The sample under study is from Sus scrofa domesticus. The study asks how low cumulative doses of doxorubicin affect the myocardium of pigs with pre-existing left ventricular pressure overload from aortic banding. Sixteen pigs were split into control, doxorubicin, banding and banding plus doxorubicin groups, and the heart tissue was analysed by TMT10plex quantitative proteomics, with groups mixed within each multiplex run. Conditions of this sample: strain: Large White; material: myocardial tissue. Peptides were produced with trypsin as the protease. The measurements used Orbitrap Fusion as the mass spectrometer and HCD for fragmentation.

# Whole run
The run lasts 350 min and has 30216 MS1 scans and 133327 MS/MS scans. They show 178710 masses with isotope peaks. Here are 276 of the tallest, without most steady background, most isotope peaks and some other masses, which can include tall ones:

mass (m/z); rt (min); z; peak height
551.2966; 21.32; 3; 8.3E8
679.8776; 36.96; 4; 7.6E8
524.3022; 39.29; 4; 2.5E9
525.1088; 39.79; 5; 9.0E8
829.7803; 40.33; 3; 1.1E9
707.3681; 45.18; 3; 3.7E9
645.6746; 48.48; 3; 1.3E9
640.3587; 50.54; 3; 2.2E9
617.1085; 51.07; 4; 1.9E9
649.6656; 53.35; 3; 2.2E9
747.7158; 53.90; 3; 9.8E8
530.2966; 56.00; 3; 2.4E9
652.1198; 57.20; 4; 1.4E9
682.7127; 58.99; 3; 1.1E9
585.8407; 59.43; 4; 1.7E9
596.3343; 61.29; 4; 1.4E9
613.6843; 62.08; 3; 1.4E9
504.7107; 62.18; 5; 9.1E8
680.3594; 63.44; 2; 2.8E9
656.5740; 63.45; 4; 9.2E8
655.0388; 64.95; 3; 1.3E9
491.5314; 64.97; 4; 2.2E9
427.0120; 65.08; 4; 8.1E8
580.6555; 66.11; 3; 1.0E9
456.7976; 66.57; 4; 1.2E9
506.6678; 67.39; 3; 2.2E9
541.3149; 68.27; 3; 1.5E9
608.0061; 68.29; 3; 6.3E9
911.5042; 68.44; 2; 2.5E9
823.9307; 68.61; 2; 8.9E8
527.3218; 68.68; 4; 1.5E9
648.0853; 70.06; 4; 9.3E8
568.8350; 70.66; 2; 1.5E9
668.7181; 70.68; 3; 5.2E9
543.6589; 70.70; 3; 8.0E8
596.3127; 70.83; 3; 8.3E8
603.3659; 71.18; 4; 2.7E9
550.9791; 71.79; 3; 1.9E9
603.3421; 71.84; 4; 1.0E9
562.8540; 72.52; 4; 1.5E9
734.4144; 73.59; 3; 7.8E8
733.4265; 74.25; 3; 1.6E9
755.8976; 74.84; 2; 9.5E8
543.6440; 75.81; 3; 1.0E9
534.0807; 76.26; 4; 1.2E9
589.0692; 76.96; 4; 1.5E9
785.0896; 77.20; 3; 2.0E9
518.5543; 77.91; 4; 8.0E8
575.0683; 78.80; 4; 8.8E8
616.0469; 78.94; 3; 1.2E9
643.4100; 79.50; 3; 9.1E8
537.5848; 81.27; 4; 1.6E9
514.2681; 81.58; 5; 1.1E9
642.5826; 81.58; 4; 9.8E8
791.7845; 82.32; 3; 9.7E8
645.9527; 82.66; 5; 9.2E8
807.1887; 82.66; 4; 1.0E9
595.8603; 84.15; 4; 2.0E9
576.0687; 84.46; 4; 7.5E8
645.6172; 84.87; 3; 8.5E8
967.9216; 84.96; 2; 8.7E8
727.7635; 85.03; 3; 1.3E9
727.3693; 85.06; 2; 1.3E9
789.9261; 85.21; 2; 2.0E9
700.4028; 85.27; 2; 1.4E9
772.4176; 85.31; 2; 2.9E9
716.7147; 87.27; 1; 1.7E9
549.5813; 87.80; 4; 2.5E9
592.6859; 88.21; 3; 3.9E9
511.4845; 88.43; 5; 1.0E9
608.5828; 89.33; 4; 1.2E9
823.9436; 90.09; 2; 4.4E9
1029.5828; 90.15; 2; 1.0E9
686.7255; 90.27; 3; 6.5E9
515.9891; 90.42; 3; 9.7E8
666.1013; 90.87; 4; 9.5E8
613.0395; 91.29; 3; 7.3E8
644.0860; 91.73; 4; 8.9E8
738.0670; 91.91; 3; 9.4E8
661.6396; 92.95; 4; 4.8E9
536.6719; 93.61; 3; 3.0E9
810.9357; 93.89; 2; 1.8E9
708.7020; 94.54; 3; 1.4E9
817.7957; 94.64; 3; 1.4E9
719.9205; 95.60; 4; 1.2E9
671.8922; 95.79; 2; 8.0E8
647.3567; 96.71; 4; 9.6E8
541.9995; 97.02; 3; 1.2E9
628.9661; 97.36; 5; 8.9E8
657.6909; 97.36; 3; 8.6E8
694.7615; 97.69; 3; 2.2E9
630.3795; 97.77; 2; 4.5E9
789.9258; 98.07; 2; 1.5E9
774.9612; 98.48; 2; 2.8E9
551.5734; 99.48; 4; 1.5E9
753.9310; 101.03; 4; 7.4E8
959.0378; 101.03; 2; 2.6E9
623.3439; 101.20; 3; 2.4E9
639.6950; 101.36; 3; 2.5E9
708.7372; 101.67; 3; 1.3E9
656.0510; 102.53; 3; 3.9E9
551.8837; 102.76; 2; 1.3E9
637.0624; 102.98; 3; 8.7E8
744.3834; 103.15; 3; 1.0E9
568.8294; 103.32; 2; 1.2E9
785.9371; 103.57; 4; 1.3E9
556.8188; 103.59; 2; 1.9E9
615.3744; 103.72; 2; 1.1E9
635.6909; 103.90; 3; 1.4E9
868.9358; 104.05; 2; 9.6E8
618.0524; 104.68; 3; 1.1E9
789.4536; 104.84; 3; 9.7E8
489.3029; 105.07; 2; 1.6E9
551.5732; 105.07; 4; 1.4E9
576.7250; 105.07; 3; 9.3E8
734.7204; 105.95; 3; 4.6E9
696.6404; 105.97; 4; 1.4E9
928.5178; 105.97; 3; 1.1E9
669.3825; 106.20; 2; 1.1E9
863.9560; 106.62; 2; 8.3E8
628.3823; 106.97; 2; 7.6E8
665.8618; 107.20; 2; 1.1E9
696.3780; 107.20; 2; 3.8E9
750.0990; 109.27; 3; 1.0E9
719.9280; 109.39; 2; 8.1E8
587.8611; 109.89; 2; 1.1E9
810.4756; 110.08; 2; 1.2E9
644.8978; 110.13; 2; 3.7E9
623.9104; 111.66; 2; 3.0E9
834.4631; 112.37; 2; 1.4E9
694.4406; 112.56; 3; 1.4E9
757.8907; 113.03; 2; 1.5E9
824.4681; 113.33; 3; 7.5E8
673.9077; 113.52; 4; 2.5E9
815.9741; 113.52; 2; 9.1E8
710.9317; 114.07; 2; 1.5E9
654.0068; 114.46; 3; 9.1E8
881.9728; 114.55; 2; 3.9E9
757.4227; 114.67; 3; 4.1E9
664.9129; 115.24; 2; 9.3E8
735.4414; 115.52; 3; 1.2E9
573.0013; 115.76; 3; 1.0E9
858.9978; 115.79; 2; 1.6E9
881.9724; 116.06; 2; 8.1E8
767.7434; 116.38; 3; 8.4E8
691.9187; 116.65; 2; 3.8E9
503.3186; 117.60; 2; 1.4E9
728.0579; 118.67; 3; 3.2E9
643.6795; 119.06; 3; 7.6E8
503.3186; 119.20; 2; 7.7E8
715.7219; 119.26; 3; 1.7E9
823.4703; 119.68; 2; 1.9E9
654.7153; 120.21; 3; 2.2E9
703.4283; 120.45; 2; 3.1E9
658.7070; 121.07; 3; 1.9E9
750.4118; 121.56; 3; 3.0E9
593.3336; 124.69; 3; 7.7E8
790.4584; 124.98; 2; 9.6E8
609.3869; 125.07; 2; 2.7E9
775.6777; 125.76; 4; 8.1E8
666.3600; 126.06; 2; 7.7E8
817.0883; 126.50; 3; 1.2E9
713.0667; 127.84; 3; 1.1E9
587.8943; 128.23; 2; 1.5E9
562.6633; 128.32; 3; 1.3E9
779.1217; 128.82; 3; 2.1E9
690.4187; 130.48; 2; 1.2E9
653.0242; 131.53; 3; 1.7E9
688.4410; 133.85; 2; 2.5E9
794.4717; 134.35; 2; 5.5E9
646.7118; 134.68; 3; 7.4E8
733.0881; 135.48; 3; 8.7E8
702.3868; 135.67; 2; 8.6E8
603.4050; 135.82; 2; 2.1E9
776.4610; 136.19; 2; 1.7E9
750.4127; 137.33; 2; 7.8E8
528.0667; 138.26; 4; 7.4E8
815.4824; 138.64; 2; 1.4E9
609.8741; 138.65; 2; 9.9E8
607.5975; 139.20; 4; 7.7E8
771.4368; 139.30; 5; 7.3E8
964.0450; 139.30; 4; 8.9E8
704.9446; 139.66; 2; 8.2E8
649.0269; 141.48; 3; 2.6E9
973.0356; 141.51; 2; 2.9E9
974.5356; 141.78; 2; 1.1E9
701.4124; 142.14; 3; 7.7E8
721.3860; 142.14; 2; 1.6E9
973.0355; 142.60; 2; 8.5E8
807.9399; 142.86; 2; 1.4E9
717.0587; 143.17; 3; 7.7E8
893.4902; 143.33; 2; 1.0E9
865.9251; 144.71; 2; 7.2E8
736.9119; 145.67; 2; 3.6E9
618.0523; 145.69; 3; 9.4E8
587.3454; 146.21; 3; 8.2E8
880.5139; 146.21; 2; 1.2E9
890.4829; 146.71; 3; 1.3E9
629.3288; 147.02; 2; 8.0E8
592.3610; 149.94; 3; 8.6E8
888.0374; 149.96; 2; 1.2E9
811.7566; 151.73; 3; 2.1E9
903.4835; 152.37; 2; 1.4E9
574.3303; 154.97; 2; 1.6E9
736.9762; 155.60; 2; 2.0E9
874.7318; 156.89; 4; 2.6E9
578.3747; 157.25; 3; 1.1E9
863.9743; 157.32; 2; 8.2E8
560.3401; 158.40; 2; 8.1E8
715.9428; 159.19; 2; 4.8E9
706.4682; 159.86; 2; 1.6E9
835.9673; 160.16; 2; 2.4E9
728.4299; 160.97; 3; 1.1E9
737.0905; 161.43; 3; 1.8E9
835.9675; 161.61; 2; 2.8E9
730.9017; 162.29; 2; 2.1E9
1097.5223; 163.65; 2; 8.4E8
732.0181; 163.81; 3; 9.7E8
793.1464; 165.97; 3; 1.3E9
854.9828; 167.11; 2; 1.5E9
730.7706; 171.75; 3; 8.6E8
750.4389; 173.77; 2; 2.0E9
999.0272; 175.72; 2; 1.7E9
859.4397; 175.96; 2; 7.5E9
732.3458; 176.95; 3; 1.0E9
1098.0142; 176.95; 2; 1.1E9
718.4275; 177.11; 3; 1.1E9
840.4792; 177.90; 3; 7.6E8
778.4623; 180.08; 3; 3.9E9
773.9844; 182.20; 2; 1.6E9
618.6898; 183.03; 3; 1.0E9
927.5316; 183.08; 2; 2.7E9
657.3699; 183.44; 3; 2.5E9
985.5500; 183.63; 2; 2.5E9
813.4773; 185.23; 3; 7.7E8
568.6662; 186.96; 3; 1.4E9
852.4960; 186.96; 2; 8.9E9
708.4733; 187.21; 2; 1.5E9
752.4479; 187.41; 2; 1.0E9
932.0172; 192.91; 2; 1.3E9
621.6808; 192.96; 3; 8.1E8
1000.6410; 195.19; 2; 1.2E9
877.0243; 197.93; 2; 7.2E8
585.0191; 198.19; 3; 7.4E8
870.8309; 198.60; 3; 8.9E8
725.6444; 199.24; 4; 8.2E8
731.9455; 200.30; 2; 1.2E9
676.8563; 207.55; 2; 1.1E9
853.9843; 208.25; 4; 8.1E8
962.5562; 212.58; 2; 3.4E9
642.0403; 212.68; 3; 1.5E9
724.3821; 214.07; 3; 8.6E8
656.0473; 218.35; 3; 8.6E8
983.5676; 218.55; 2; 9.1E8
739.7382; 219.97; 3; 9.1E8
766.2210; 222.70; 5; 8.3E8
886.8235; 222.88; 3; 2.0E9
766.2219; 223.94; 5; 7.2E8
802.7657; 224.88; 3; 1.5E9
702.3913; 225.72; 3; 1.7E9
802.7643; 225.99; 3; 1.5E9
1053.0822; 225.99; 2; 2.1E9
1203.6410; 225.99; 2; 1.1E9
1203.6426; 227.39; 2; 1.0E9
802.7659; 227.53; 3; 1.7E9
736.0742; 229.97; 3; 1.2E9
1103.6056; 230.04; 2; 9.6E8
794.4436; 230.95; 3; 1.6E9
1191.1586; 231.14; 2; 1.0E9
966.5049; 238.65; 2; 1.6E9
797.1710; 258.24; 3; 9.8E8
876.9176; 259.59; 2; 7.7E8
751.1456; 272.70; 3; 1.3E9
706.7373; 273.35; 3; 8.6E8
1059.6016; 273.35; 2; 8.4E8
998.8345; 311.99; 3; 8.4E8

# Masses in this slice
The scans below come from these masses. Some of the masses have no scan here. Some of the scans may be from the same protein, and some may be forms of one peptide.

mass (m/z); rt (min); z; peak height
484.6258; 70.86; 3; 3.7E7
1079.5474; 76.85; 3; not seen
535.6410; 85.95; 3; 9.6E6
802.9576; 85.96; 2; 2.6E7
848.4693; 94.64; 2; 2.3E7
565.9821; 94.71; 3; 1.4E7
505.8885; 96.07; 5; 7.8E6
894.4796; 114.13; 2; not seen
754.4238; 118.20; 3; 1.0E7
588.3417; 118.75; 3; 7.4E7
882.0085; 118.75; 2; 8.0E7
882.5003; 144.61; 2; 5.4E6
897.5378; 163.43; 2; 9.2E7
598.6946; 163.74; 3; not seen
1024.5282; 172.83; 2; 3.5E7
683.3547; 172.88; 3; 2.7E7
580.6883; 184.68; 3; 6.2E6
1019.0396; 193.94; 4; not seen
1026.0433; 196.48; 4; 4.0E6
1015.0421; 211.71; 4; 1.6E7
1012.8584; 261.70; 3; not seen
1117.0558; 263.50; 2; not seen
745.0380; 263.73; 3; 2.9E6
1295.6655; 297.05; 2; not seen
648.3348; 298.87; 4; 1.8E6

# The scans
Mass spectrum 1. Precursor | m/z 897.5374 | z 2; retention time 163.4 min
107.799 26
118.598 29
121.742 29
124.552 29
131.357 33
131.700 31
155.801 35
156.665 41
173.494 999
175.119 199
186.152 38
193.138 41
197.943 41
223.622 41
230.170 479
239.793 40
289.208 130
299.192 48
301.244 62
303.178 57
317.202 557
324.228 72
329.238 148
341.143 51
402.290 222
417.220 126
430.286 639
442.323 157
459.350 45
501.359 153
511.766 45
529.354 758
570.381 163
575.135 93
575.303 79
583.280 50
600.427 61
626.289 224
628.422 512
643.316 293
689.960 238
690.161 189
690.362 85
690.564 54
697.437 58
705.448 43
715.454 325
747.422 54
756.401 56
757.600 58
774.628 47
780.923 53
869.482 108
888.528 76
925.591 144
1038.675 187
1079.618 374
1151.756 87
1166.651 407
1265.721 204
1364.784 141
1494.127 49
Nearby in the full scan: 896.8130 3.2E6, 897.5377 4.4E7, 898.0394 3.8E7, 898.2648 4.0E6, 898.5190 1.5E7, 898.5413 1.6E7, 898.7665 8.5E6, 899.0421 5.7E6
Sequences that fit: {"(tmt)-SIVVSPILIPENQR": 0.99}
From: Cadherin-13 (CDH13, A0A8D0JU15)
Peak annotations:
175.119 y1
230.170 intact tag
289.208 a1
303.178 y2
317.202 b1
324.228 internal PIL
341.143 internal PEN
402.290 a2
417.220 y3
430.286 b2
501.359 a3
529.354 b3
600.427 a4
626.289 y5-NH3
628.422 b4
643.316 y5
715.454 b5
756.401 y6
869.482 y7
888.528 parent-H2O(2+)
925.591 b7
1038.675 b8
1079.618 y9
1151.756 b9
1166.651 y10
1265.721 y11
1364.784 y12

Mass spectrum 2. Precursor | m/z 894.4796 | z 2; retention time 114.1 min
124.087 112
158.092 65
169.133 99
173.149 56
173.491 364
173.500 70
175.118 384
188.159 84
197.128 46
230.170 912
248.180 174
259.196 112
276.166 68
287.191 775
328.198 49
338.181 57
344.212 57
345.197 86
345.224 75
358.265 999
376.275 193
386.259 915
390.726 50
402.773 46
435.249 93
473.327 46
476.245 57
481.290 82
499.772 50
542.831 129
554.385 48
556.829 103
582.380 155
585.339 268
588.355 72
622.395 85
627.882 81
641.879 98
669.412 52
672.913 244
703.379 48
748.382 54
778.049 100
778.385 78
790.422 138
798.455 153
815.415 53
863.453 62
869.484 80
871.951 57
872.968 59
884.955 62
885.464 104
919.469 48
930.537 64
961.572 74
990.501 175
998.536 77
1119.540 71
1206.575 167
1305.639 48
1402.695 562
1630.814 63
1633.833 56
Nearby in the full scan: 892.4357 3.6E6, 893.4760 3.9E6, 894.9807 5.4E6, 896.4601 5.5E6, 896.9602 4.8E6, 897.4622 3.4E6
Sequences that fit: {"(tmt)-GVPVSEAEC(cam)TALGLR": 0.99}
From: Mitochondrial amidoxime reducing component 2 (A0A480MK06)
Peak annotations:
158.092 y1-NH3
169.133 internal VP-CO
175.118 y1
197.128 internal VP
230.170 intact tag
259.196 a1
287.191 b1
328.198 y3-NH3
345.224 y3
358.265 a2
386.259 b2
554.385 a4
582.380 b4
669.412 b5
790.422 y7
798.455 b6
869.484 b7
885.464 parent-H2O(2+)
919.469 y8
990.501 y9
998.536 b8
1119.540 y10
1206.575 y11
1305.639 y12
1402.695 y13

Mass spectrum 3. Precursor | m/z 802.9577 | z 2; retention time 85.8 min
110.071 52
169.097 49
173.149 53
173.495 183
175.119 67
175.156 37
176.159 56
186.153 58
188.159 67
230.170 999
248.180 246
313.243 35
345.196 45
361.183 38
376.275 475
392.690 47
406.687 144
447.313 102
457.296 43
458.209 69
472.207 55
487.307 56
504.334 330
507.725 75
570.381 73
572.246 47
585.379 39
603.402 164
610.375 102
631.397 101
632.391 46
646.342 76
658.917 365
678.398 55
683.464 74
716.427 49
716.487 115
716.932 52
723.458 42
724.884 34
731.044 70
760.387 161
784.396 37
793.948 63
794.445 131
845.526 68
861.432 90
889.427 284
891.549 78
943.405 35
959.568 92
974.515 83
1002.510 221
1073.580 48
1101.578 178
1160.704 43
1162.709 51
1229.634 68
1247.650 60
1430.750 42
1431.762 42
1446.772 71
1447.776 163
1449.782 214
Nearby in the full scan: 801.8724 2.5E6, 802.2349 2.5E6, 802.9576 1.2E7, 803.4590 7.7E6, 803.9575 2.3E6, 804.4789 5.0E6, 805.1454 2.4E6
Sequences that fit: {"(ac)-MDK(tmt)NELVQK(tmt)": 0.99}
From: Tyrosine 3-monooxygenase/tryptophan 5-monooxygenase activation protein zeta (YWHAZ, A0A8D0K004)
Peak annotations:
230.170 intact tag
376.275 y1
487.307 y2-NH3
504.334 y2
603.402 y3
646.342 b3
658.917 y7(2+)
716.427 y8(2+)
716.487 y4
716.932 y8(2+) iso1
760.387 b4
793.948 parent-H2O(2+)
794.445 parent-NH3(2+)
845.526 y5
861.432 a5
889.427 b5
959.568 y6
974.515 a6
1002.510 b6
1073.580 a7
1101.578 b7
1229.634 b8

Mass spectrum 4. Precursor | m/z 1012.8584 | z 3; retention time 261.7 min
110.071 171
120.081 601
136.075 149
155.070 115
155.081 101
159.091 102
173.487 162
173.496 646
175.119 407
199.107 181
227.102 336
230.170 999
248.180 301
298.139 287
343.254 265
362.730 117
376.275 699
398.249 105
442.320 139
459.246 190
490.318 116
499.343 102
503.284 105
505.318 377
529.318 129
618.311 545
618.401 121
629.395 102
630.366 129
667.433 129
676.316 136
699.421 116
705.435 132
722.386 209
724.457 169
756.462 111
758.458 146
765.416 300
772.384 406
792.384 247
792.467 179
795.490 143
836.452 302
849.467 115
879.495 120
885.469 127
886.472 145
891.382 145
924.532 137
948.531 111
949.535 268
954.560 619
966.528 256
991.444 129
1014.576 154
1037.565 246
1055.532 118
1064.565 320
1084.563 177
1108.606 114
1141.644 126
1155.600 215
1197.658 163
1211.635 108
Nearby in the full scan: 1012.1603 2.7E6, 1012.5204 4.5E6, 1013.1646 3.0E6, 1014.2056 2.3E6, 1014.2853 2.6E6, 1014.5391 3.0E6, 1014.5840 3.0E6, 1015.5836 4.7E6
Sequences that fit: {"(tmt)-VLGPAGAEC(cam)APTADTQAGWPEVLELVR": 0.90}
From: Myosin light chain kinase 3 (MYLK3, A0A4X1TUB2)
Peak annotations:
159.091 immonium W
175.119 y1
230.170 intact tag
442.320 b2
499.343 b3
629.395 y5
667.433 b5
724.457 b6
795.490 b7
924.532 b8
954.560 y8
1084.563 b9
1155.600 b10
1197.658 y10
Looks chimeric with: (tmt)-IC(cam)DPGLTSFEPEALGNLVEGMDFHR [z=3] - y3 459.246, b2 503.284, b3 618.311, b5 772.384, b6 885.469, y7 891.382

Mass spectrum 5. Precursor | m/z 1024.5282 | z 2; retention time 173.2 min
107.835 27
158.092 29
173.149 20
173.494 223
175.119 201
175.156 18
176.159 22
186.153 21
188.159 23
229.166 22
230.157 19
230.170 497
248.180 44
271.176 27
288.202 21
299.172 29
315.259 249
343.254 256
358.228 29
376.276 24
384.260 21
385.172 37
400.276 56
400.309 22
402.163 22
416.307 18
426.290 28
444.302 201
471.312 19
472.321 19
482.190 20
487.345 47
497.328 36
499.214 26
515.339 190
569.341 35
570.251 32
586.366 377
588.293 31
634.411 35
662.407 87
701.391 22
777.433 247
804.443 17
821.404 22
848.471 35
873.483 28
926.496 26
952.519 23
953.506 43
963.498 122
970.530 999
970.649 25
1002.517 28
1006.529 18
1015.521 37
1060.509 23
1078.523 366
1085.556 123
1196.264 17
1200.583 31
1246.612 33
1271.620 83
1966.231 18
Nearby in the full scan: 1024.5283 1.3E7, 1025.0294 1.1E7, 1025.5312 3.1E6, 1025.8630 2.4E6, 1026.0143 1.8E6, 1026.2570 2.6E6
Sequences that fit: {"(tmt)-ITAFDADDPATDNALLR": 0.99}
From: Cadherin-13 (CDH13, A0A8D0JU15)
Peak annotations:
158.092 y1-NH3
175.119 y1
230.170 intact tag
271.176 y2-NH3
288.202 y2
299.172 internal NAL
315.259 a1
343.254 b1
384.260 y3-NH3
385.172 internal DPAT
402.163 internal ATDN
416.307 a2
426.290 b2-H2O
444.302 b2
472.321 y4
487.345 a3
497.328 b3-H2O
499.214 internal PATDN
515.339 b3
569.341 y5-NH3
570.251 internal PATDNA
586.366 y5
634.411 a4
662.407 b4
701.391 y6
777.433 b5
848.471 b6
873.483 y8
952.519 y9-H2O
953.506 y9-NH3
963.498 b7
970.530 y9
1015.521 parent-H2O(2+)
1060.509 b8-H2O
1078.523 b8
1085.556 y10
1200.583 y11
1246.612 b10
1271.620 y12

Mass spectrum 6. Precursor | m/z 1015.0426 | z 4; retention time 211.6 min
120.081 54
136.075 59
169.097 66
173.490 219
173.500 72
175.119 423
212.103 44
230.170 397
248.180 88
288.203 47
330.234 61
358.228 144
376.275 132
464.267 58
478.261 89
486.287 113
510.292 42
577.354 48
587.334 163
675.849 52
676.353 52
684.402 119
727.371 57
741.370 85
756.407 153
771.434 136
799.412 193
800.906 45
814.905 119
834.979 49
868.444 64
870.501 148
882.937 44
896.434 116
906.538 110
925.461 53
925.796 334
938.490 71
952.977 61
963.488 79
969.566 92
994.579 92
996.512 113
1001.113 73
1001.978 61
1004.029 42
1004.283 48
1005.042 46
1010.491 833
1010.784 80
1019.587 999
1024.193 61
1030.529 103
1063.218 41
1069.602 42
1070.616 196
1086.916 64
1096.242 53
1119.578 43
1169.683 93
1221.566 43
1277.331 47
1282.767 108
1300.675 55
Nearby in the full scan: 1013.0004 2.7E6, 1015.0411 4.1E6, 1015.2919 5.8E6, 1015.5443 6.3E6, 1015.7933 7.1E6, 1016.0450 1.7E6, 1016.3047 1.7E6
Sequences that fit: {"(tmt)-QQTPDRPSPNMFYIDPEK(tmt)GDIVTVVSPALLDR": 0.99}
From: Cadherin-13 (CDH13, A0A8D0JU15)
Peak annotations:
120.081 immonium F
136.075 immonium Y
169.097 internal PA
175.119 y1
212.103 internal PN
230.170 intact tag
330.234 a1
358.228 b1
478.261 b6(2+)
486.287 b2
510.292 internal PALLD
587.334 b3
675.849 b10(2+)
676.353 b10(2+) iso1
684.402 y6
741.370 b11(2+)
756.407 internal PEK(tmt)GD
771.434 y7
799.412 b5
814.905 b12(2+)
868.444 b18(3+)
870.501 y8
896.434 b13(2+)
906.538 y15(2+)
925.796 b20(3+)
938.490 b6-NH3
952.977 b14(2+)
963.488 b21(3+)
969.566 y9
996.512 b22(3+)
1001.978 b15-NH3(2+)
1010.491 b15(2+)
1010.784 parent-NH3(4+)
1019.587 y17(2+)
1063.218 b24(3+)
1070.616 y10
1086.916 y27(3+)
1096.242 b25(3+)
1169.683 y11
1282.767 y12

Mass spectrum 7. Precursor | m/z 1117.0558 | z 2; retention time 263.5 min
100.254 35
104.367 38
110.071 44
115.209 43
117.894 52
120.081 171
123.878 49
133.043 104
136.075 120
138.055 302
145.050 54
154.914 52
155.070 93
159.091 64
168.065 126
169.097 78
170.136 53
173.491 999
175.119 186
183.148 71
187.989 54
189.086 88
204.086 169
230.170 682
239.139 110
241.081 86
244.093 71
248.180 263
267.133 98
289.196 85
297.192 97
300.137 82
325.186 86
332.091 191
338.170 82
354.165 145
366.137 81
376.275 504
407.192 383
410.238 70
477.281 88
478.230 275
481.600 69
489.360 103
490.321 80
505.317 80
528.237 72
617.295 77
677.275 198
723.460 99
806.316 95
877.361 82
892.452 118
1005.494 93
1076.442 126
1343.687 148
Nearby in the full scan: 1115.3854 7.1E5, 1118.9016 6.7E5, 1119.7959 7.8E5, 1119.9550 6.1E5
Sequences that fit: {"(tmt)-DC(cam)GDEAAQWFTSFLK(tmt)": 0.99}
From: Mitochondrial amidoxime reducing component 2 (A0A480MK06)
Peak annotations:
120.081 immonium F
133.043 immonium C(cam)
159.091 immonium W
230.170 intact tag
376.275 y1
489.360 y2
677.275 b4
723.460 y4
806.316 b5
877.361 b6
1076.442 b8

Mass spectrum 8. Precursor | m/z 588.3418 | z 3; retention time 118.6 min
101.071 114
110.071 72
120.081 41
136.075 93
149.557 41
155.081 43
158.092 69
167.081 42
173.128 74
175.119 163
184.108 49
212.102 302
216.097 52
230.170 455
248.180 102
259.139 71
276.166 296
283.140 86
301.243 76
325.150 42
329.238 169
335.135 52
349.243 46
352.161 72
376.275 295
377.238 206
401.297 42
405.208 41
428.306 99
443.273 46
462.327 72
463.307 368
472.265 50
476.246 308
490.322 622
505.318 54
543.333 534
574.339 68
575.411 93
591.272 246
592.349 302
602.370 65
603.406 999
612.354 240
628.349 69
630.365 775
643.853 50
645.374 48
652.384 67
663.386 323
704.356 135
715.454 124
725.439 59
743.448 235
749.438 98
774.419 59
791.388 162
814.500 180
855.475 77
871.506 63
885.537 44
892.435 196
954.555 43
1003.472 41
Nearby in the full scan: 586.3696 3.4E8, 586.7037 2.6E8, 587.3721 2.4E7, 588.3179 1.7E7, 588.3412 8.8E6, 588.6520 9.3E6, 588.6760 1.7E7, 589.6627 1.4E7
Sequences that fit: {"(tmt)-FLIPNASQAESK(tmt)": 0.99}
From: Tyrosine 3-monooxygenase/tryptophan 5-monooxygenase activation protein zeta (YWHAZ, A0A8D0K004)
Peak annotations:
101.071 immonium Q
120.081 immonium F
230.170 intact tag
283.140 internal PNA
349.243 a1
376.275 y1
377.238 b1
462.327 a2
463.307 y2
490.322 b2
574.339 y3-H2O
575.411 a3
592.349 y3
603.406 b3
628.349 y10-H2O(2+)
645.374 y4-H2O
663.386 y4
774.419 y5-NH3
814.500 b5
885.537 b6
954.555 b7-H2O
Looks chimeric with: (tmt)-VVDSLQTSLDAETR [z=3] - y1 175.119, y2 276.166, y3 405.208, b2 428.306, y4 476.246, b3 543.333, y5 591.272, b4 630.365, y6 704.356, b5 743.448, y7 791.388, b6 871.506, y8 892.435

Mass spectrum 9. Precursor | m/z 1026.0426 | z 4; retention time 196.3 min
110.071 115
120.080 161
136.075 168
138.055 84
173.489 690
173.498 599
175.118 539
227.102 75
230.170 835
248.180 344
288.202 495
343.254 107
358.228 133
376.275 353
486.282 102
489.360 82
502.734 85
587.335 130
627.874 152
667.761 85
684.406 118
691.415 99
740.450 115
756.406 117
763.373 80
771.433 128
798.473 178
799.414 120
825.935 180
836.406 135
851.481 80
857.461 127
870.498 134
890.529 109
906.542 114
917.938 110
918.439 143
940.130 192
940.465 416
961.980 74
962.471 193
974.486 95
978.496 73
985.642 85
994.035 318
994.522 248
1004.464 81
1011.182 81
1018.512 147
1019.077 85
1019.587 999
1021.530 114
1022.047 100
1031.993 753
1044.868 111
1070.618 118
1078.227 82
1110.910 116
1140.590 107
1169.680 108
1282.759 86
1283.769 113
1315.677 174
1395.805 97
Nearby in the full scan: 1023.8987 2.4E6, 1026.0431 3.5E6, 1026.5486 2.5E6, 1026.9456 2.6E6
Against scan 6, this peptide measures about 44.00 Da heavier. Recurring here: that scan's y6, y7, y8, y10, y11, y12, y15(2+) and y17(2+). Moved by the same mass, divided by the ion's charge: scan 6's b11(2+) to 763.373, b13(2+) to 918.439, b20(3+) to 940.465, b22(3+) to 1011.182, b25(3+) to 1110.910.
Sequences that fit: {"(tmt)-QQTPDRPS(fo)PNM(ox)FYIDPEK(tmt)GDIVTVVSPALLDR": 0.60, "(tmt)-QQTPDRP(ox)S(fo)PNMFYIDPEK(tmt)GDIVTVVSPALLDR": 0.10, "(tmt)-QQTPDRPS(fo)P(ox)NMFYIDPEK(tmt)GDIVTVVSPALLDR": 0.10}
Localization is not certain.
From: Cadherin-13 (CDH13, A0A8D0JU15)
Peak annotations for the leading candidate:
120.080 immonium F
136.075 immonium Y
175.118 y1
230.170 intact tag
358.228 b1
486.282 b2
587.335 b3
684.406 y6
756.406 internal PEK(tmt)GD
763.373 b11(2+)
771.433 y7
799.414 b5
870.498 y8
906.542 y15(2+)
918.439 b13(2+)
940.465 b20(3+)
1011.182 b22(3+)
1019.587 y17(2+)
1021.530 parent-H2O(4+)
1044.868 b23(3+)
1070.618 y10
1110.910 b25(3+)
1169.680 y11
1282.759 y12
1283.769 y12 iso1
1315.677 b18-NH3(2+)

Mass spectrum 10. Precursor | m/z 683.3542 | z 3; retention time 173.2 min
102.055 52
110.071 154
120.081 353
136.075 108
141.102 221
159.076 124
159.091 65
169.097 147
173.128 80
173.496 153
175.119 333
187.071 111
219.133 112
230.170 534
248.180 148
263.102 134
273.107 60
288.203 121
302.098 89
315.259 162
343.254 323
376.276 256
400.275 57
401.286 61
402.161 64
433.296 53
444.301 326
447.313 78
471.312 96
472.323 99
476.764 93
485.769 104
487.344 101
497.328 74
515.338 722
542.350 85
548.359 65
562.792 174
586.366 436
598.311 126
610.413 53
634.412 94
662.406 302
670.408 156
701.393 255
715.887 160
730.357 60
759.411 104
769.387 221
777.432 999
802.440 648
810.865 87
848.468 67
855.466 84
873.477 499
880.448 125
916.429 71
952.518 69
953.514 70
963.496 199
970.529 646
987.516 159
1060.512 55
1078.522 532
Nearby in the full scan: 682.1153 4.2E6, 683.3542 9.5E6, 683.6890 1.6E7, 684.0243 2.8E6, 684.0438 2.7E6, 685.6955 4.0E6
Same neutral mass as scan 5, at another charge and at about the same time. Shared peaks include that scan's b8, y1, y2, y4, y5, y6, y8 and y9.
Sequences that fit: {"(tmt)-ITAFDADDPATDNALLR": 0.99}
From: Cadherin-13 (CDH13, A0A8D0JU15)
Peak annotations:
120.081 immonium F
141.102 internal PA-CO
159.076 internal DA-CO
169.097 internal PA
175.119 y1
187.071 internal DA
230.170 intact tag
263.102 internal FD
288.203 y2
302.098 internal DAD
315.259 a1
343.254 b1
401.286 y3
402.161 internal ATDN
444.301 b2
472.323 y4
476.764 y9-H2O(2+)
485.769 y9(2+)
487.344 a3
497.328 b3-H2O
515.338 b3
586.366 y5
634.412 a4
662.406 b4
701.393 y6
777.432 b5
802.440 y7
848.468 b6
855.466 y8-H2O
873.477 y8
952.518 y9-H2O
953.514 y9-H2O iso1
963.496 b7
970.529 y9
1060.512 b8-H2O
1078.522 b8

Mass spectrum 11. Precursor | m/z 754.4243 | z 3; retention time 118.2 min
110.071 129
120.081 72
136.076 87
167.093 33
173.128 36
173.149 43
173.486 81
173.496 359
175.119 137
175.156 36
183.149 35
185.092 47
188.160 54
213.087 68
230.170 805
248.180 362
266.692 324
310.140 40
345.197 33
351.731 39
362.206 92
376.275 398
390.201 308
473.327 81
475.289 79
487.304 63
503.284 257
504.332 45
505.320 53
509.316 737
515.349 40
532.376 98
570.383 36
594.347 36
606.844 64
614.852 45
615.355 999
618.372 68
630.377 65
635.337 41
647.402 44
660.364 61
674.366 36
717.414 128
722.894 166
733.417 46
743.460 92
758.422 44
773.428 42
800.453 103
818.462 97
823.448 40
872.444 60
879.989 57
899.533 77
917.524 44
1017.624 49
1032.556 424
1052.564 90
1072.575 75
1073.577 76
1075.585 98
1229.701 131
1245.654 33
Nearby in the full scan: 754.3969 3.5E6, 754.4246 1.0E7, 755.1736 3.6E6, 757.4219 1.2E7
Sequences that fit: {"(tmt)-C(cam)ILTTVDPDTGVIDRK(tmt)": 0.99}
From: Mitochondrial amidoxime reducing component 2 (A0A480MK06)
Peak annotations:
185.092 internal DP-CO
213.087 internal DP
230.170 intact tag
266.692 y2(2+)
362.206 a1
376.275 y1
390.201 b1
475.289 a2
503.284 b2
509.316 y7(2+)
515.349 y2-NH3
532.376 y2
606.844 y9-NH3(2+)
615.355 y9(2+)
630.377 y3-NH3
647.402 y3
717.414 b4
743.460 y4-NH3
800.453 b5-H2O
818.462 b5
823.448 y13(2+)
879.989 y14(2+)
917.524 b6
1017.624 y7
1032.556 b7
1229.701 y9

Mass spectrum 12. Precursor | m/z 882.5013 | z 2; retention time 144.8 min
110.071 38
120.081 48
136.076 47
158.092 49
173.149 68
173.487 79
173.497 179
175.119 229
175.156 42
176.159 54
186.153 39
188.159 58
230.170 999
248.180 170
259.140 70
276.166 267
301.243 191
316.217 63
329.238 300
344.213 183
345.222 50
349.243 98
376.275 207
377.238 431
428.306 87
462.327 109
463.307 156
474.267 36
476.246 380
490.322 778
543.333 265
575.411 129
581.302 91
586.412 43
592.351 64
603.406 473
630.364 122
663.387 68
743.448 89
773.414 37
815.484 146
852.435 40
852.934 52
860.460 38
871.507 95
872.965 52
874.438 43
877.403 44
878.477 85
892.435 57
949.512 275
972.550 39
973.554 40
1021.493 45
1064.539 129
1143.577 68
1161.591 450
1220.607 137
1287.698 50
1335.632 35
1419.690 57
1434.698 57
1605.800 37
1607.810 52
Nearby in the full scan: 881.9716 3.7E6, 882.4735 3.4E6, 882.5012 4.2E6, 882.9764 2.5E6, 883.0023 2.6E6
Against scan 8, the neutral mass is about 0.98 Da heavier. The peaks in common include that scan's b1, b2, b3, y1, y2, y3 and y4. Moved by the same mass: that scan's b5 to 815.484.
Sequences that fit: {"(tmt)-FLIPN(deam)ASQAESK(tmt)": 0.99}
From: Tyrosine 3-monooxygenase/tryptophan 5-monooxygenase activation protein zeta (YWHAZ, A0A8D0K004)
Peak annotations:
120.081 immonium F
230.170 intact tag
349.243 a1
376.275 y1
377.238 b1
462.327 a2
463.307 y2
490.322 b2
575.411 a3
581.302 y9(2+)
592.351 y3
603.406 b3
663.387 y4
815.484 b5
860.460 y6-H2O
878.477 y6
949.512 y7
973.554 b7
1064.539 y8
1143.577 y9-H2O
1161.591 y9

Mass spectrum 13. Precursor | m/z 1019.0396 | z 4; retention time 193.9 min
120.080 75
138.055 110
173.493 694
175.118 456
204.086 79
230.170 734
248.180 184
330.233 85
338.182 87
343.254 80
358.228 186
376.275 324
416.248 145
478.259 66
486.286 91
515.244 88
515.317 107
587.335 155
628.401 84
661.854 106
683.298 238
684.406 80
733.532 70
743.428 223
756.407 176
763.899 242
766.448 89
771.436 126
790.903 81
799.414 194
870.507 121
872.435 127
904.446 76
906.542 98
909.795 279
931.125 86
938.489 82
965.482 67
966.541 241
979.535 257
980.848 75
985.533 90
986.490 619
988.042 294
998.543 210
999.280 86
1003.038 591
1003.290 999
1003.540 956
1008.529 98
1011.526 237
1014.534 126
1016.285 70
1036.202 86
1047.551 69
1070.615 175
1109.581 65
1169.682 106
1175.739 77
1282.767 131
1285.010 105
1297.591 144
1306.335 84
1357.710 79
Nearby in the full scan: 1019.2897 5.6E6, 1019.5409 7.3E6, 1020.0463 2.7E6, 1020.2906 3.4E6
Compared with scan 6, the neutral mass is about 15.99 Da heavier. The peaks in common include that scan's y1, y6, y7, y8, y10, y11, y12 and y15(2+). Moved by the same mass, divided by the ion's charge: scan 6's b13(2+) to 904.446, b20(3+) to 931.125.
Sequences that fit: {"(tmt)-QQTPDRPSPNM(ox)FYIDPEK(tmt)GDIVTVVSPALLDR": 0.90}
From: Cadherin-13 (CDH13, A0A8D0JU15)
Peak annotations:
120.080 immonium F
175.118 y1
230.170 intact tag
330.233 a1
358.228 b1
478.259 b6(2+)
486.286 b2
587.335 b3
684.406 y6
756.407 internal PEK(tmt)GD
771.436 y7
799.414 b5
870.507 y8
904.446 b13(2+)
906.542 y15(2+)
931.125 b20(3+)
938.489 b6-NH3
1003.038 parent-CH4SO(4+)
1003.290 parent-CH4SO(4+) iso1
1003.540 parent-CH4SO(4+) iso2
1014.534 parent-H2O(4+)
1070.615 y10
1169.682 y11
1282.767 y12

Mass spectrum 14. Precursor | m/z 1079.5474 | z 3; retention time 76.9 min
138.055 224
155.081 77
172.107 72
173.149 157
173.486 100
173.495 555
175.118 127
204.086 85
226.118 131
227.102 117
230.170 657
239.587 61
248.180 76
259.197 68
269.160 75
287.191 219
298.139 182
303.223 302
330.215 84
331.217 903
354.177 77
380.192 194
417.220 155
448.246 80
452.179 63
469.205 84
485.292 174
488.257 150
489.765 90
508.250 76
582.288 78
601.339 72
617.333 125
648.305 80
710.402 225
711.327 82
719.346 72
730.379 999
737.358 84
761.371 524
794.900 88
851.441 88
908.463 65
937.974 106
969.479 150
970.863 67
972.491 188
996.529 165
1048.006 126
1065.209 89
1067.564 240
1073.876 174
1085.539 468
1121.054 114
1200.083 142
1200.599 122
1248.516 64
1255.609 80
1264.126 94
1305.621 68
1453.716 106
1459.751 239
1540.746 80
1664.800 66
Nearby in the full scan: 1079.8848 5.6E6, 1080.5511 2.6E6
Sequences that fit: {"(tmt)-TPGPQQGTAPEAGNLEPEK(tmt)DC(cam)IAGGAGR": 0.99}
From: Myosin light chain kinase 3 (MYLK3, A0A4X1TUB2)
Peak annotations:
155.081 internal PG
175.118 y1
226.118 internal PQ
227.102 internal PE
230.170 intact tag
298.139 internal APE
303.223 a1
331.217 b1
354.177 internal PQQ
380.192 internal PGPQ
417.220 y5
469.205 internal PEAGN
485.292 b3
488.257 y6
508.250 internal PGPQQ
582.288 internal PEAGNL
601.339 y7
617.333 y10(2+)
710.402 b5
730.379 y12(2+)
761.371 y8
794.900 y13(2+)
851.441 y14(2+)
908.463 y15(2+)
969.479 y27(3+)
972.491 y17(2+)
996.529 b8
1067.564 b9
1073.876 parent-NH3(3+)
1085.539 y19(2+)
1121.054 y20(2+)
1200.083 y22(2+)
1255.609 y23-NH3(2+)
1264.126 y23(2+)
1453.716 y27(2+)
1459.751 y12

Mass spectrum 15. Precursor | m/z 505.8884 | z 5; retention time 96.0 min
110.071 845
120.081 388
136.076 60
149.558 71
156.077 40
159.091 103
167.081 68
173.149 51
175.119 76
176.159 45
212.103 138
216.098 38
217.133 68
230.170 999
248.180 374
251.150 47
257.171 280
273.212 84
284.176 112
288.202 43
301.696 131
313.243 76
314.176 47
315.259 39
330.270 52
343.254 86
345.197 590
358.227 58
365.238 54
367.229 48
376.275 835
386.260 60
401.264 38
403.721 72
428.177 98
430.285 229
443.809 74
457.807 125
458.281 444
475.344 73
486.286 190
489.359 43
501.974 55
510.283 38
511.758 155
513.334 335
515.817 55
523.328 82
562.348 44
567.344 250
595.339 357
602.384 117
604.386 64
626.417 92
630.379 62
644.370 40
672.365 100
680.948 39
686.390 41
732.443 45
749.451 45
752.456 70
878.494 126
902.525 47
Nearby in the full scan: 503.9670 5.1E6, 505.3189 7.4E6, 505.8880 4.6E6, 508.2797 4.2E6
Sequences that fit: {"(tmt)-DLHPNTDPFK(tmt)FEIHK(tmt)": 0.99}
From: Cadherin-13 (CDH13, A0A8D0JU15)
Peak annotations:
110.071 immonium H
120.081 immonium F
212.103 internal PN
216.098 internal NT
230.170 intact tag
251.150 internal LH
257.171 y2(2+)
345.197 b1
376.275 y1
403.721 b5(2+)
428.177 internal PNTD
430.285 a2
458.281 b2
501.974 y8(3+)
511.758 b7(2+)
513.334 y2
567.344 a3
595.339 b3
602.384 internal PFK(tmt)
626.417 y3
644.370 y12(3+)
749.451 internal PFK(tmt)F
752.456 y8(2+)
878.494 internal PFK(tmt)FE
902.525 y5

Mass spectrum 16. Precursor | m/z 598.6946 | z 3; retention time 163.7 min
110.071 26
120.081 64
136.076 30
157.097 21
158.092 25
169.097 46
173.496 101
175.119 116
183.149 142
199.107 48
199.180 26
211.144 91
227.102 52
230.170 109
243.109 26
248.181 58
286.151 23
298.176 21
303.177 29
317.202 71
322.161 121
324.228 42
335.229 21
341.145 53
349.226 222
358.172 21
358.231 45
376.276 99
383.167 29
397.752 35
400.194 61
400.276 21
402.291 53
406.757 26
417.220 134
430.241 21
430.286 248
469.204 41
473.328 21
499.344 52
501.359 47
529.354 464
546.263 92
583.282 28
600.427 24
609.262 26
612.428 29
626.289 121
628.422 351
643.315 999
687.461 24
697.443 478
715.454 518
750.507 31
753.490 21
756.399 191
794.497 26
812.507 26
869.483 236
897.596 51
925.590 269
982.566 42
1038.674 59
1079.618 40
Same neutral mass as scan 1, in a different charge state and at about the same time. Recurring here: that scan's b8, y1, y2, y3, y5, y6, y7 and y9.
Sequences that fit: {"(tmt)-SIVVSPILIPENQR": 0.99}
From: Cadherin-13 (CDH13, A0A8D0JU15)
Peak annotations:
158.092 y1-NH3
175.119 y1
183.149 internal PI-CO
199.107 internal PE-CO
211.144 internal PI
227.102 internal PE
230.170 intact tag
243.109 internal NQ
286.151 y2-NH3
298.176 internal SPI
303.177 y2
317.202 b1
322.161 y5(2+)
324.228 internal PIL
341.145 internal PEN
400.194 y3-NH3
402.291 a2
417.220 y3
430.286 b2
469.204 internal PENQ
501.359 a3
529.354 b3
546.263 y4
600.427 a4
626.289 y5-NH3
628.422 b4
643.315 y5
687.461 a5
697.443 b5-H2O
715.454 b5
756.399 y6
794.497 b6-H2O
812.507 b6
869.483 y7
897.596 a7
925.590 b7
982.566 y8
1038.674 b8
1079.618 y9

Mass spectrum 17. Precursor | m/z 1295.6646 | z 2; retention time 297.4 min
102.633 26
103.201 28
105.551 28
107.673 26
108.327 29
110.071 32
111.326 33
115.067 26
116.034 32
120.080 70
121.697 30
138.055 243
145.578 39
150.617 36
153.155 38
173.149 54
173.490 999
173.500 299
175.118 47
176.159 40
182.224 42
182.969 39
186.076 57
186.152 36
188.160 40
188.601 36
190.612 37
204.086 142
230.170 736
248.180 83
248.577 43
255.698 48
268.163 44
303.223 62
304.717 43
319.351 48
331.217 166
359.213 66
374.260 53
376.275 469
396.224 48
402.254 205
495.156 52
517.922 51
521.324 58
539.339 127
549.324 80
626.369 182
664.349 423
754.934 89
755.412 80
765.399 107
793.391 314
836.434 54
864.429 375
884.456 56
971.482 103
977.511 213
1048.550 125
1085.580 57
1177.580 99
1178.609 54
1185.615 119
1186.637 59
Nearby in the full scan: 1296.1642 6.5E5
Sequences that fit: {"(tmt)-TAFDEAIAELDTLSEESYK(tmt)": 0.99}
From: Tyrosine 3-monooxygenase/tryptophan 5-monooxygenase activation protein zeta (YWHAZ, A0A8D0K004)
Peak annotations:
120.080 immonium F
230.170 intact tag
303.223 a1
331.217 b1
374.260 a2
376.275 y1
402.254 b2
521.324 a3
539.339 y2
549.324 b3
626.369 y3
664.349 b4
755.412 y4
765.399 a5
793.391 b5
836.434 a6
864.429 b6
884.456 y5
971.482 y6
977.511 b7
1048.550 b8
1185.615 y8

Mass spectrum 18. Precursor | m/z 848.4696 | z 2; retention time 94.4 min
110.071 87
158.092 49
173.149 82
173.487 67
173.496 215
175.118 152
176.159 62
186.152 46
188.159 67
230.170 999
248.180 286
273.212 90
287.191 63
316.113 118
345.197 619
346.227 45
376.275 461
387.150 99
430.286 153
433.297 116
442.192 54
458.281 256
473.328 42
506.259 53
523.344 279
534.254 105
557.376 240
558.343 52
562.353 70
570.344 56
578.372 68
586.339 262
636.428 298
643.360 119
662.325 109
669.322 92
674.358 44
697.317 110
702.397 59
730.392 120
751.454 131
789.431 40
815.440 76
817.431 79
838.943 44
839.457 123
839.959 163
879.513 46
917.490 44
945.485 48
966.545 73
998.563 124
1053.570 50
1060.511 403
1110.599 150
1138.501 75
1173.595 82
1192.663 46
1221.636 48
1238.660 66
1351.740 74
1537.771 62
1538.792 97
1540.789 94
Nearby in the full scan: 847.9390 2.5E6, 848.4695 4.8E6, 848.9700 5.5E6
Sequences that fit: {"(tmt)-DIQGSSQDIFK(tmt)": 0.99}
From: Cadherin-13 (CDH13, A0A8D0JU15)
Peak annotations:
230.170 intact tag
345.197 b1
376.275 y1
430.286 a2
458.281 b2
523.344 y2
558.343 a3
586.339 b3
636.428 y3
643.360 b4
702.397 a5
730.392 b5
751.454 y4
789.431 a6
817.431 b6
839.457 parent-H2O(2+)
839.959 parent-NH3(2+)
879.513 y5
917.490 a7
945.485 b7
966.545 y6
1053.570 y7
1060.511 b8
1110.599 y8
1173.595 b9
1221.636 y9-NH3
1238.660 y9
1351.740 y10
Looks chimeric with: (tmt)-GSC(cam)YPATGDLLVGR [z=2] - y1 175.118, b3 534.254, y5 557.376, b4 697.317, y10 998.563, b9 1138.501

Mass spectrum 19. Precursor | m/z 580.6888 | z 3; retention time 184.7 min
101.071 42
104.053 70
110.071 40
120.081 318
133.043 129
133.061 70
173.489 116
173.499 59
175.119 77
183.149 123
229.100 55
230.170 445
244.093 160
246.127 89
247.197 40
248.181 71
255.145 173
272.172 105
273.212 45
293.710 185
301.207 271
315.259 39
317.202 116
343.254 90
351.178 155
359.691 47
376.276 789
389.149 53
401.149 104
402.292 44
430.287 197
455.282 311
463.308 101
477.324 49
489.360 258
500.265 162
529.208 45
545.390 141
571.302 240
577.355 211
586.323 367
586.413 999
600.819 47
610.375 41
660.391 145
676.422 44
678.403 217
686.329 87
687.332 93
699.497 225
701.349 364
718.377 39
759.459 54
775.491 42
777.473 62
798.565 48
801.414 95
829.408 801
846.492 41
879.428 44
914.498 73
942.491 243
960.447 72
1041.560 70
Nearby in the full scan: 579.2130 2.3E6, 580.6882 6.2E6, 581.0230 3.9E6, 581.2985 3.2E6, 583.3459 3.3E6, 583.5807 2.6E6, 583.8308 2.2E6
Sequences that fit: {"(tmt)-APGMDQLVLPIK(tmt)": 0.99}
From: Mitochondrial amidoxime reducing component 2 (A0A480MK06)
Peak annotations:
101.071 immonium Q
104.053 immonium M
230.170 intact tag
244.093 internal DQ
273.212 a1
293.710 y3(2+)
301.207 b1
376.276 y1
401.149 internal PGMD
455.282 b3
489.360 y2
529.208 internal PGMDQ
586.323 b4
586.413 y3
699.497 y4
701.349 b5
798.565 y5
801.414 a6
829.408 b6
914.498 a7
942.491 b7
1041.560 b8
Looks chimeric with: (tmt)-SIFTVC(cam)LDAPMPR [z=3] - y1 175.119, y2 272.172, b2 430.287, y4 500.265, y5 571.302, b3 577.355, b4 678.403, y6 686.329, b5 777.473

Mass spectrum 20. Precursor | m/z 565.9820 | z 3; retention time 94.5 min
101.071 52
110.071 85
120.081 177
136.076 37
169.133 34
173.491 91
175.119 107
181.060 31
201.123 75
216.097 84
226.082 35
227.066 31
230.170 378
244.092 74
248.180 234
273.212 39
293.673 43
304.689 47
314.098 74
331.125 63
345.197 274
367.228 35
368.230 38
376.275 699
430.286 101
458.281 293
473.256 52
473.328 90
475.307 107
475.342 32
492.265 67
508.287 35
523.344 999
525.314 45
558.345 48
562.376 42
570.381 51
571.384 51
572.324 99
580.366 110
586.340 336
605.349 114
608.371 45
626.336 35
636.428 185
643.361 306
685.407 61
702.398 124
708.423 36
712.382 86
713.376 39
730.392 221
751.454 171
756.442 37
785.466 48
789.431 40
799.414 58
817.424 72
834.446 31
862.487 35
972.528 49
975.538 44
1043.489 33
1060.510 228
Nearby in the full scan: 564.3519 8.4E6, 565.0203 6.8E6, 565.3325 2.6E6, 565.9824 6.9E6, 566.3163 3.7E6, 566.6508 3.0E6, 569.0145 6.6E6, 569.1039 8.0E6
The same neutral mass as scan 18, in a different charge state and at about the same time. The peaks in common include that scan's b4, b5, b6, b8, y1, y2, y3 and y4.
Sequences that fit: {"(tmt)-DIQGSSQDIFK(tmt)": 0.99}
From: Cadherin-13 (CDH13, A0A8D0JU15)
Peak annotations:
101.071 immonium Q
120.081 immonium F
216.097 internal SQ
230.170 intact tag
244.092 internal QD
331.125 internal SQD
345.197 b1
367.228 y4-H2O(2+)
376.275 y1
430.286 a2
458.281 b2
523.344 y2
558.345 a3
586.340 b3
626.336 b4-NH3
636.428 y3
643.361 b4
702.398 a5
712.382 b5-H2O
730.392 b5
751.454 y4
789.431 a6
799.414 b6-H2O
817.424 b6
862.487 y5-NH3
1043.489 b8-NH3
1060.510 b8

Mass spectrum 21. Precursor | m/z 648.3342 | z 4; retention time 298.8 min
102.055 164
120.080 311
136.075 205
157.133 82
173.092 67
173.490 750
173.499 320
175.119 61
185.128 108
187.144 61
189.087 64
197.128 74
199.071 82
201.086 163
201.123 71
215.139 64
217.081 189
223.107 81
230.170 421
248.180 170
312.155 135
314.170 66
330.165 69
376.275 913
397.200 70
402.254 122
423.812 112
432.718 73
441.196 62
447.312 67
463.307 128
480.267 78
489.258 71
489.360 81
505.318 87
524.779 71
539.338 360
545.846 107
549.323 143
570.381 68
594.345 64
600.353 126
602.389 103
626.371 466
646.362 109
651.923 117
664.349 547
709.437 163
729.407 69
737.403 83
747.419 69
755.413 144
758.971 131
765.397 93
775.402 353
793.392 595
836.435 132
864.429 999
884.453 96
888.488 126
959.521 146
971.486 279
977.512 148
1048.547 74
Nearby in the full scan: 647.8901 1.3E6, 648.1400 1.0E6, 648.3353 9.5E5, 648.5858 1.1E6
Same neutral mass as scan 17, in a different charge state. Shared peaks include that scan's b7, b8, y1, y2, y3, y4, y5 and y6.
Sequences that fit: {"(tmt)-TAFDEAIAELDTLSEESYK(tmt)": 0.99}
From: Tyrosine 3-monooxygenase/tryptophan 5-monooxygenase activation protein zeta (YWHAZ, A0A8D0K004)
Peak annotations:
102.055 immonium E
120.080 immonium F
136.075 immonium Y
157.133 internal AI-CO
173.092 internal EA-CO
185.128 internal AI
187.144 internal TL-CO
189.087 internal DT-CO
197.128 internal TL-H2O
199.071 internal DT-H2O
201.086 internal EA
201.123 internal LS
215.139 internal TL
217.081 internal DT
230.170 intact tag
312.155 internal LDT-H2O
314.170 internal EAI
330.165 internal LDT
376.275 y1
402.254 b2
539.338 y2
549.323 b3
626.371 y3
664.349 b4
737.403 y4-H2O
755.413 y4
765.397 a5
793.392 b5
836.435 a6
864.429 b6
884.453 y5
971.486 y6
977.512 b7
1048.547 b8
Looks chimeric with: (tmt)-SLTDELALVDVLEDK(tmt)LK(tmt) [z=4] - y2 489.360, b4 646.362, b5 775.402, b6 888.488, b7 959.521

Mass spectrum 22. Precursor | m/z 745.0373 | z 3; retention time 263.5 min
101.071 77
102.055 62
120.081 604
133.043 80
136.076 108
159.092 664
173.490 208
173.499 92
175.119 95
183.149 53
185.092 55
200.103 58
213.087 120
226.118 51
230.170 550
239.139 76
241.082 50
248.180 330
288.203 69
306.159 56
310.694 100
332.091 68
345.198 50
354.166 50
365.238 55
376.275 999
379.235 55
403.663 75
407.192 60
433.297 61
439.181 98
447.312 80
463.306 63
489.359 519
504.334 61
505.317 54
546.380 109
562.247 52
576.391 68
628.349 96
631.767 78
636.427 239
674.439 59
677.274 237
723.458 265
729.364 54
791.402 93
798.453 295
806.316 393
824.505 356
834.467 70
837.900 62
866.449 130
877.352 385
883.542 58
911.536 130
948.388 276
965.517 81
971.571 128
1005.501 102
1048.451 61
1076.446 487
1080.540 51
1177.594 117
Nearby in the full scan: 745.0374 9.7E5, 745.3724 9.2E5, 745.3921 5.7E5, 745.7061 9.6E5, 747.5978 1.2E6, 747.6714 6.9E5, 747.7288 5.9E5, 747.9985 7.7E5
Same neutral mass as scan 7, in a different charge state and at about the same time. Shared peaks include that scan's b4, b5, b6, b8, y1, y2 and y4.
Sequences that fit: {"(tmt)-DC(cam)GDEAAQWFTSFLK(tmt)": 0.99}
From: Mitochondrial amidoxime reducing component 2 (A0A480MK06)
Peak annotations:
101.071 immonium Q
102.055 immonium E
120.081 immonium F
133.043 immonium C(cam)
159.092 immonium W
200.103 internal AQ
230.170 intact tag
345.198 b1
376.275 y1
489.359 y2
562.247 b3
636.427 y3
677.274 b4
723.458 y4
806.316 b5
824.505 y5
877.352 b6
948.388 b7
971.571 y6
1048.451 a8
1076.446 b8

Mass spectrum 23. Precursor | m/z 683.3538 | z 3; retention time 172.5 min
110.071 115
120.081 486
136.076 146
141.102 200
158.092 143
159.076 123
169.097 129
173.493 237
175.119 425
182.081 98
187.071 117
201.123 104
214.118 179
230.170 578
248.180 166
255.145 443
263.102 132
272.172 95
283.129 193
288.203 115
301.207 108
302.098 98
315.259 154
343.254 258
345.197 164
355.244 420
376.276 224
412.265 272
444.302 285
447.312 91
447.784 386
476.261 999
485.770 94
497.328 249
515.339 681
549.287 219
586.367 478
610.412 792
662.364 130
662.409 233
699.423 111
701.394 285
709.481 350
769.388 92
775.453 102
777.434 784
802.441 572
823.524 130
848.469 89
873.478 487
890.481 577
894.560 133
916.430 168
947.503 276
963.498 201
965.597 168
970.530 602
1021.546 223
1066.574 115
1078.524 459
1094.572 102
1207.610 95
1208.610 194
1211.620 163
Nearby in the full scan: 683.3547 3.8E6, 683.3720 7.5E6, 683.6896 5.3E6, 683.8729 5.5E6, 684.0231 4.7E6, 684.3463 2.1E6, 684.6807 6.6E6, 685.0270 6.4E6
Same precursor as scan 10. The peaks in common include scan 10's y1, y2, y5, y6, y7, y8, y9 and y9(2+).
Sequences that fit: {"(tmt)-ITAFDADDPATDNALLR": 0.99}
From: Cadherin-13 (CDH13, A0A8D0JU15)
Peak annotations:
120.081 immonium F
141.102 internal PA-CO
158.092 y1-NH3
159.076 internal DA-CO
169.097 internal PA
175.119 y1
187.071 internal DA
230.170 intact tag
263.102 internal FD
288.203 y2
302.098 internal DAD
315.259 a1
343.254 b1
444.302 b2
485.770 y9(2+)
497.328 b3-H2O
515.339 b3
586.367 y5
662.409 b4
701.394 y6
777.434 b5
802.441 y7
848.469 b6
873.478 y8
963.498 b7
970.530 y9
1078.524 b8

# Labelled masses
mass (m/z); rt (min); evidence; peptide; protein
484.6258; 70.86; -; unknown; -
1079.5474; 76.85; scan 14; (tmt)-TPGPQQGTAPEAGNLEPEK(tmt)DC(cam)IAGGAGR; MYLK3
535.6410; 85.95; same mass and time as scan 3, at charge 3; (ac)-MDK(tmt)NELVQK(tmt); YWHAZ
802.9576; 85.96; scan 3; (ac)-MDK(tmt)NELVQK(tmt); YWHAZ
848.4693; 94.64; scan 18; (tmt)-DIQGSSQDIFK(tmt); CDH13
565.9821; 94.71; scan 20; (tmt)-DIQGSSQDIFK(tmt); CDH13
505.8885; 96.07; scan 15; (tmt)-DLHPNTDPFK(tmt)FEIHK(tmt); CDH13
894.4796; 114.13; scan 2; (tmt)-GVPVSEAEC(cam)TALGLR; Mitochondrial amidoxime reducing component 2 (A0A480MK06)
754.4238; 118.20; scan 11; (tmt)-C(cam)ILTTVDPDTGVIDRK(tmt); Mitochondrial amidoxime reducing component 2 (A0A480MK06)
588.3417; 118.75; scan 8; (tmt)-FLIPNASQAESK(tmt); YWHAZ
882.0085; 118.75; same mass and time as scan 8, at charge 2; (tmt)-FLIPNASQAESK(tmt); YWHAZ
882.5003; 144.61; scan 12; (tmt)-FLIPN(deam)ASQAESK(tmt); YWHAZ
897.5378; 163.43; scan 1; (tmt)-SIVVSPILIPENQR; CDH13
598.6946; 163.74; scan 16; (tmt)-SIVVSPILIPENQR; CDH13
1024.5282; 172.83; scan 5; (tmt)-ITAFDADDPATDNALLR; CDH13
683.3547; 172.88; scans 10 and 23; (tmt)-ITAFDADDPATDNALLR; CDH13
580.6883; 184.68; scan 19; (tmt)-APGMDQLVLPIK(tmt); Mitochondrial amidoxime reducing component 2 (A0A480MK06)
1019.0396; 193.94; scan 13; (tmt)-QQTPDRPSPNM(ox)FYIDPEK(tmt)GDIVTVVSPALLDR; CDH13
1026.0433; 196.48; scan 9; (tmt)-QQTPDRPS(fo)PNM(ox)FYIDPEK(tmt)GDIVTVVSPALLDR (site uncertain); CDH13
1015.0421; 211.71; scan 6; (tmt)-QQTPDRPSPNMFYIDPEK(tmt)GDIVTVVSPALLDR; CDH13
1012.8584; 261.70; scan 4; (tmt)-VLGPAGAEC(cam)APTADTQAGWPEVLELVR; MYLK3
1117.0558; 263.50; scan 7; (tmt)-DC(cam)GDEAAQWFTSFLK(tmt); Mitochondrial amidoxime reducing component 2 (A0A480MK06)
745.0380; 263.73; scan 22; (tmt)-DC(cam)GDEAAQWFTSFLK(tmt); Mitochondrial amidoxime reducing component 2 (A0A480MK06)
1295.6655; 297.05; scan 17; (tmt)-TAFDEAIAELDTLSEESYK(tmt); YWHAZ
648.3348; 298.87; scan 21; (tmt)-TAFDEAIAELDTLSEESYK(tmt); YWHAZ

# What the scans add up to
- Scans 1, 5, 6, 9, 10, 13, 15, 16, 18, 20 and 23: 5 peptides of Cadherin-13 (CDH13, A0A8D0JU15). These scans cover residues 127-137, 150-163, 278-294, 299-330 and 621-635 of its 771 residues.
- Scans 2, 7, 11, 19 and 22: 4 peptides of Mitochondrial amidoxime reducing component 2 (A0A480MK06). These scans cover residues 210-224, 267-278, 299-313 and 412-427 of its 475 residues.
- Scans 3, 8, 12, 17 and 21: 3 peptides of Tyrosine 3-monooxygenase/tryptophan 5-monooxygenase activation protein zeta (YWHAZ, A0A8D0K004). These scans cover residues 18-26, 121-132 and 211-229 of its 262 residues.
- Scans 4 and 14: 2 peptides of Myosin light chain kinase 3 (MYLK3, A0A4X1TUB2). These scans cover residues 72-98 and 420-447 of its 797 residues.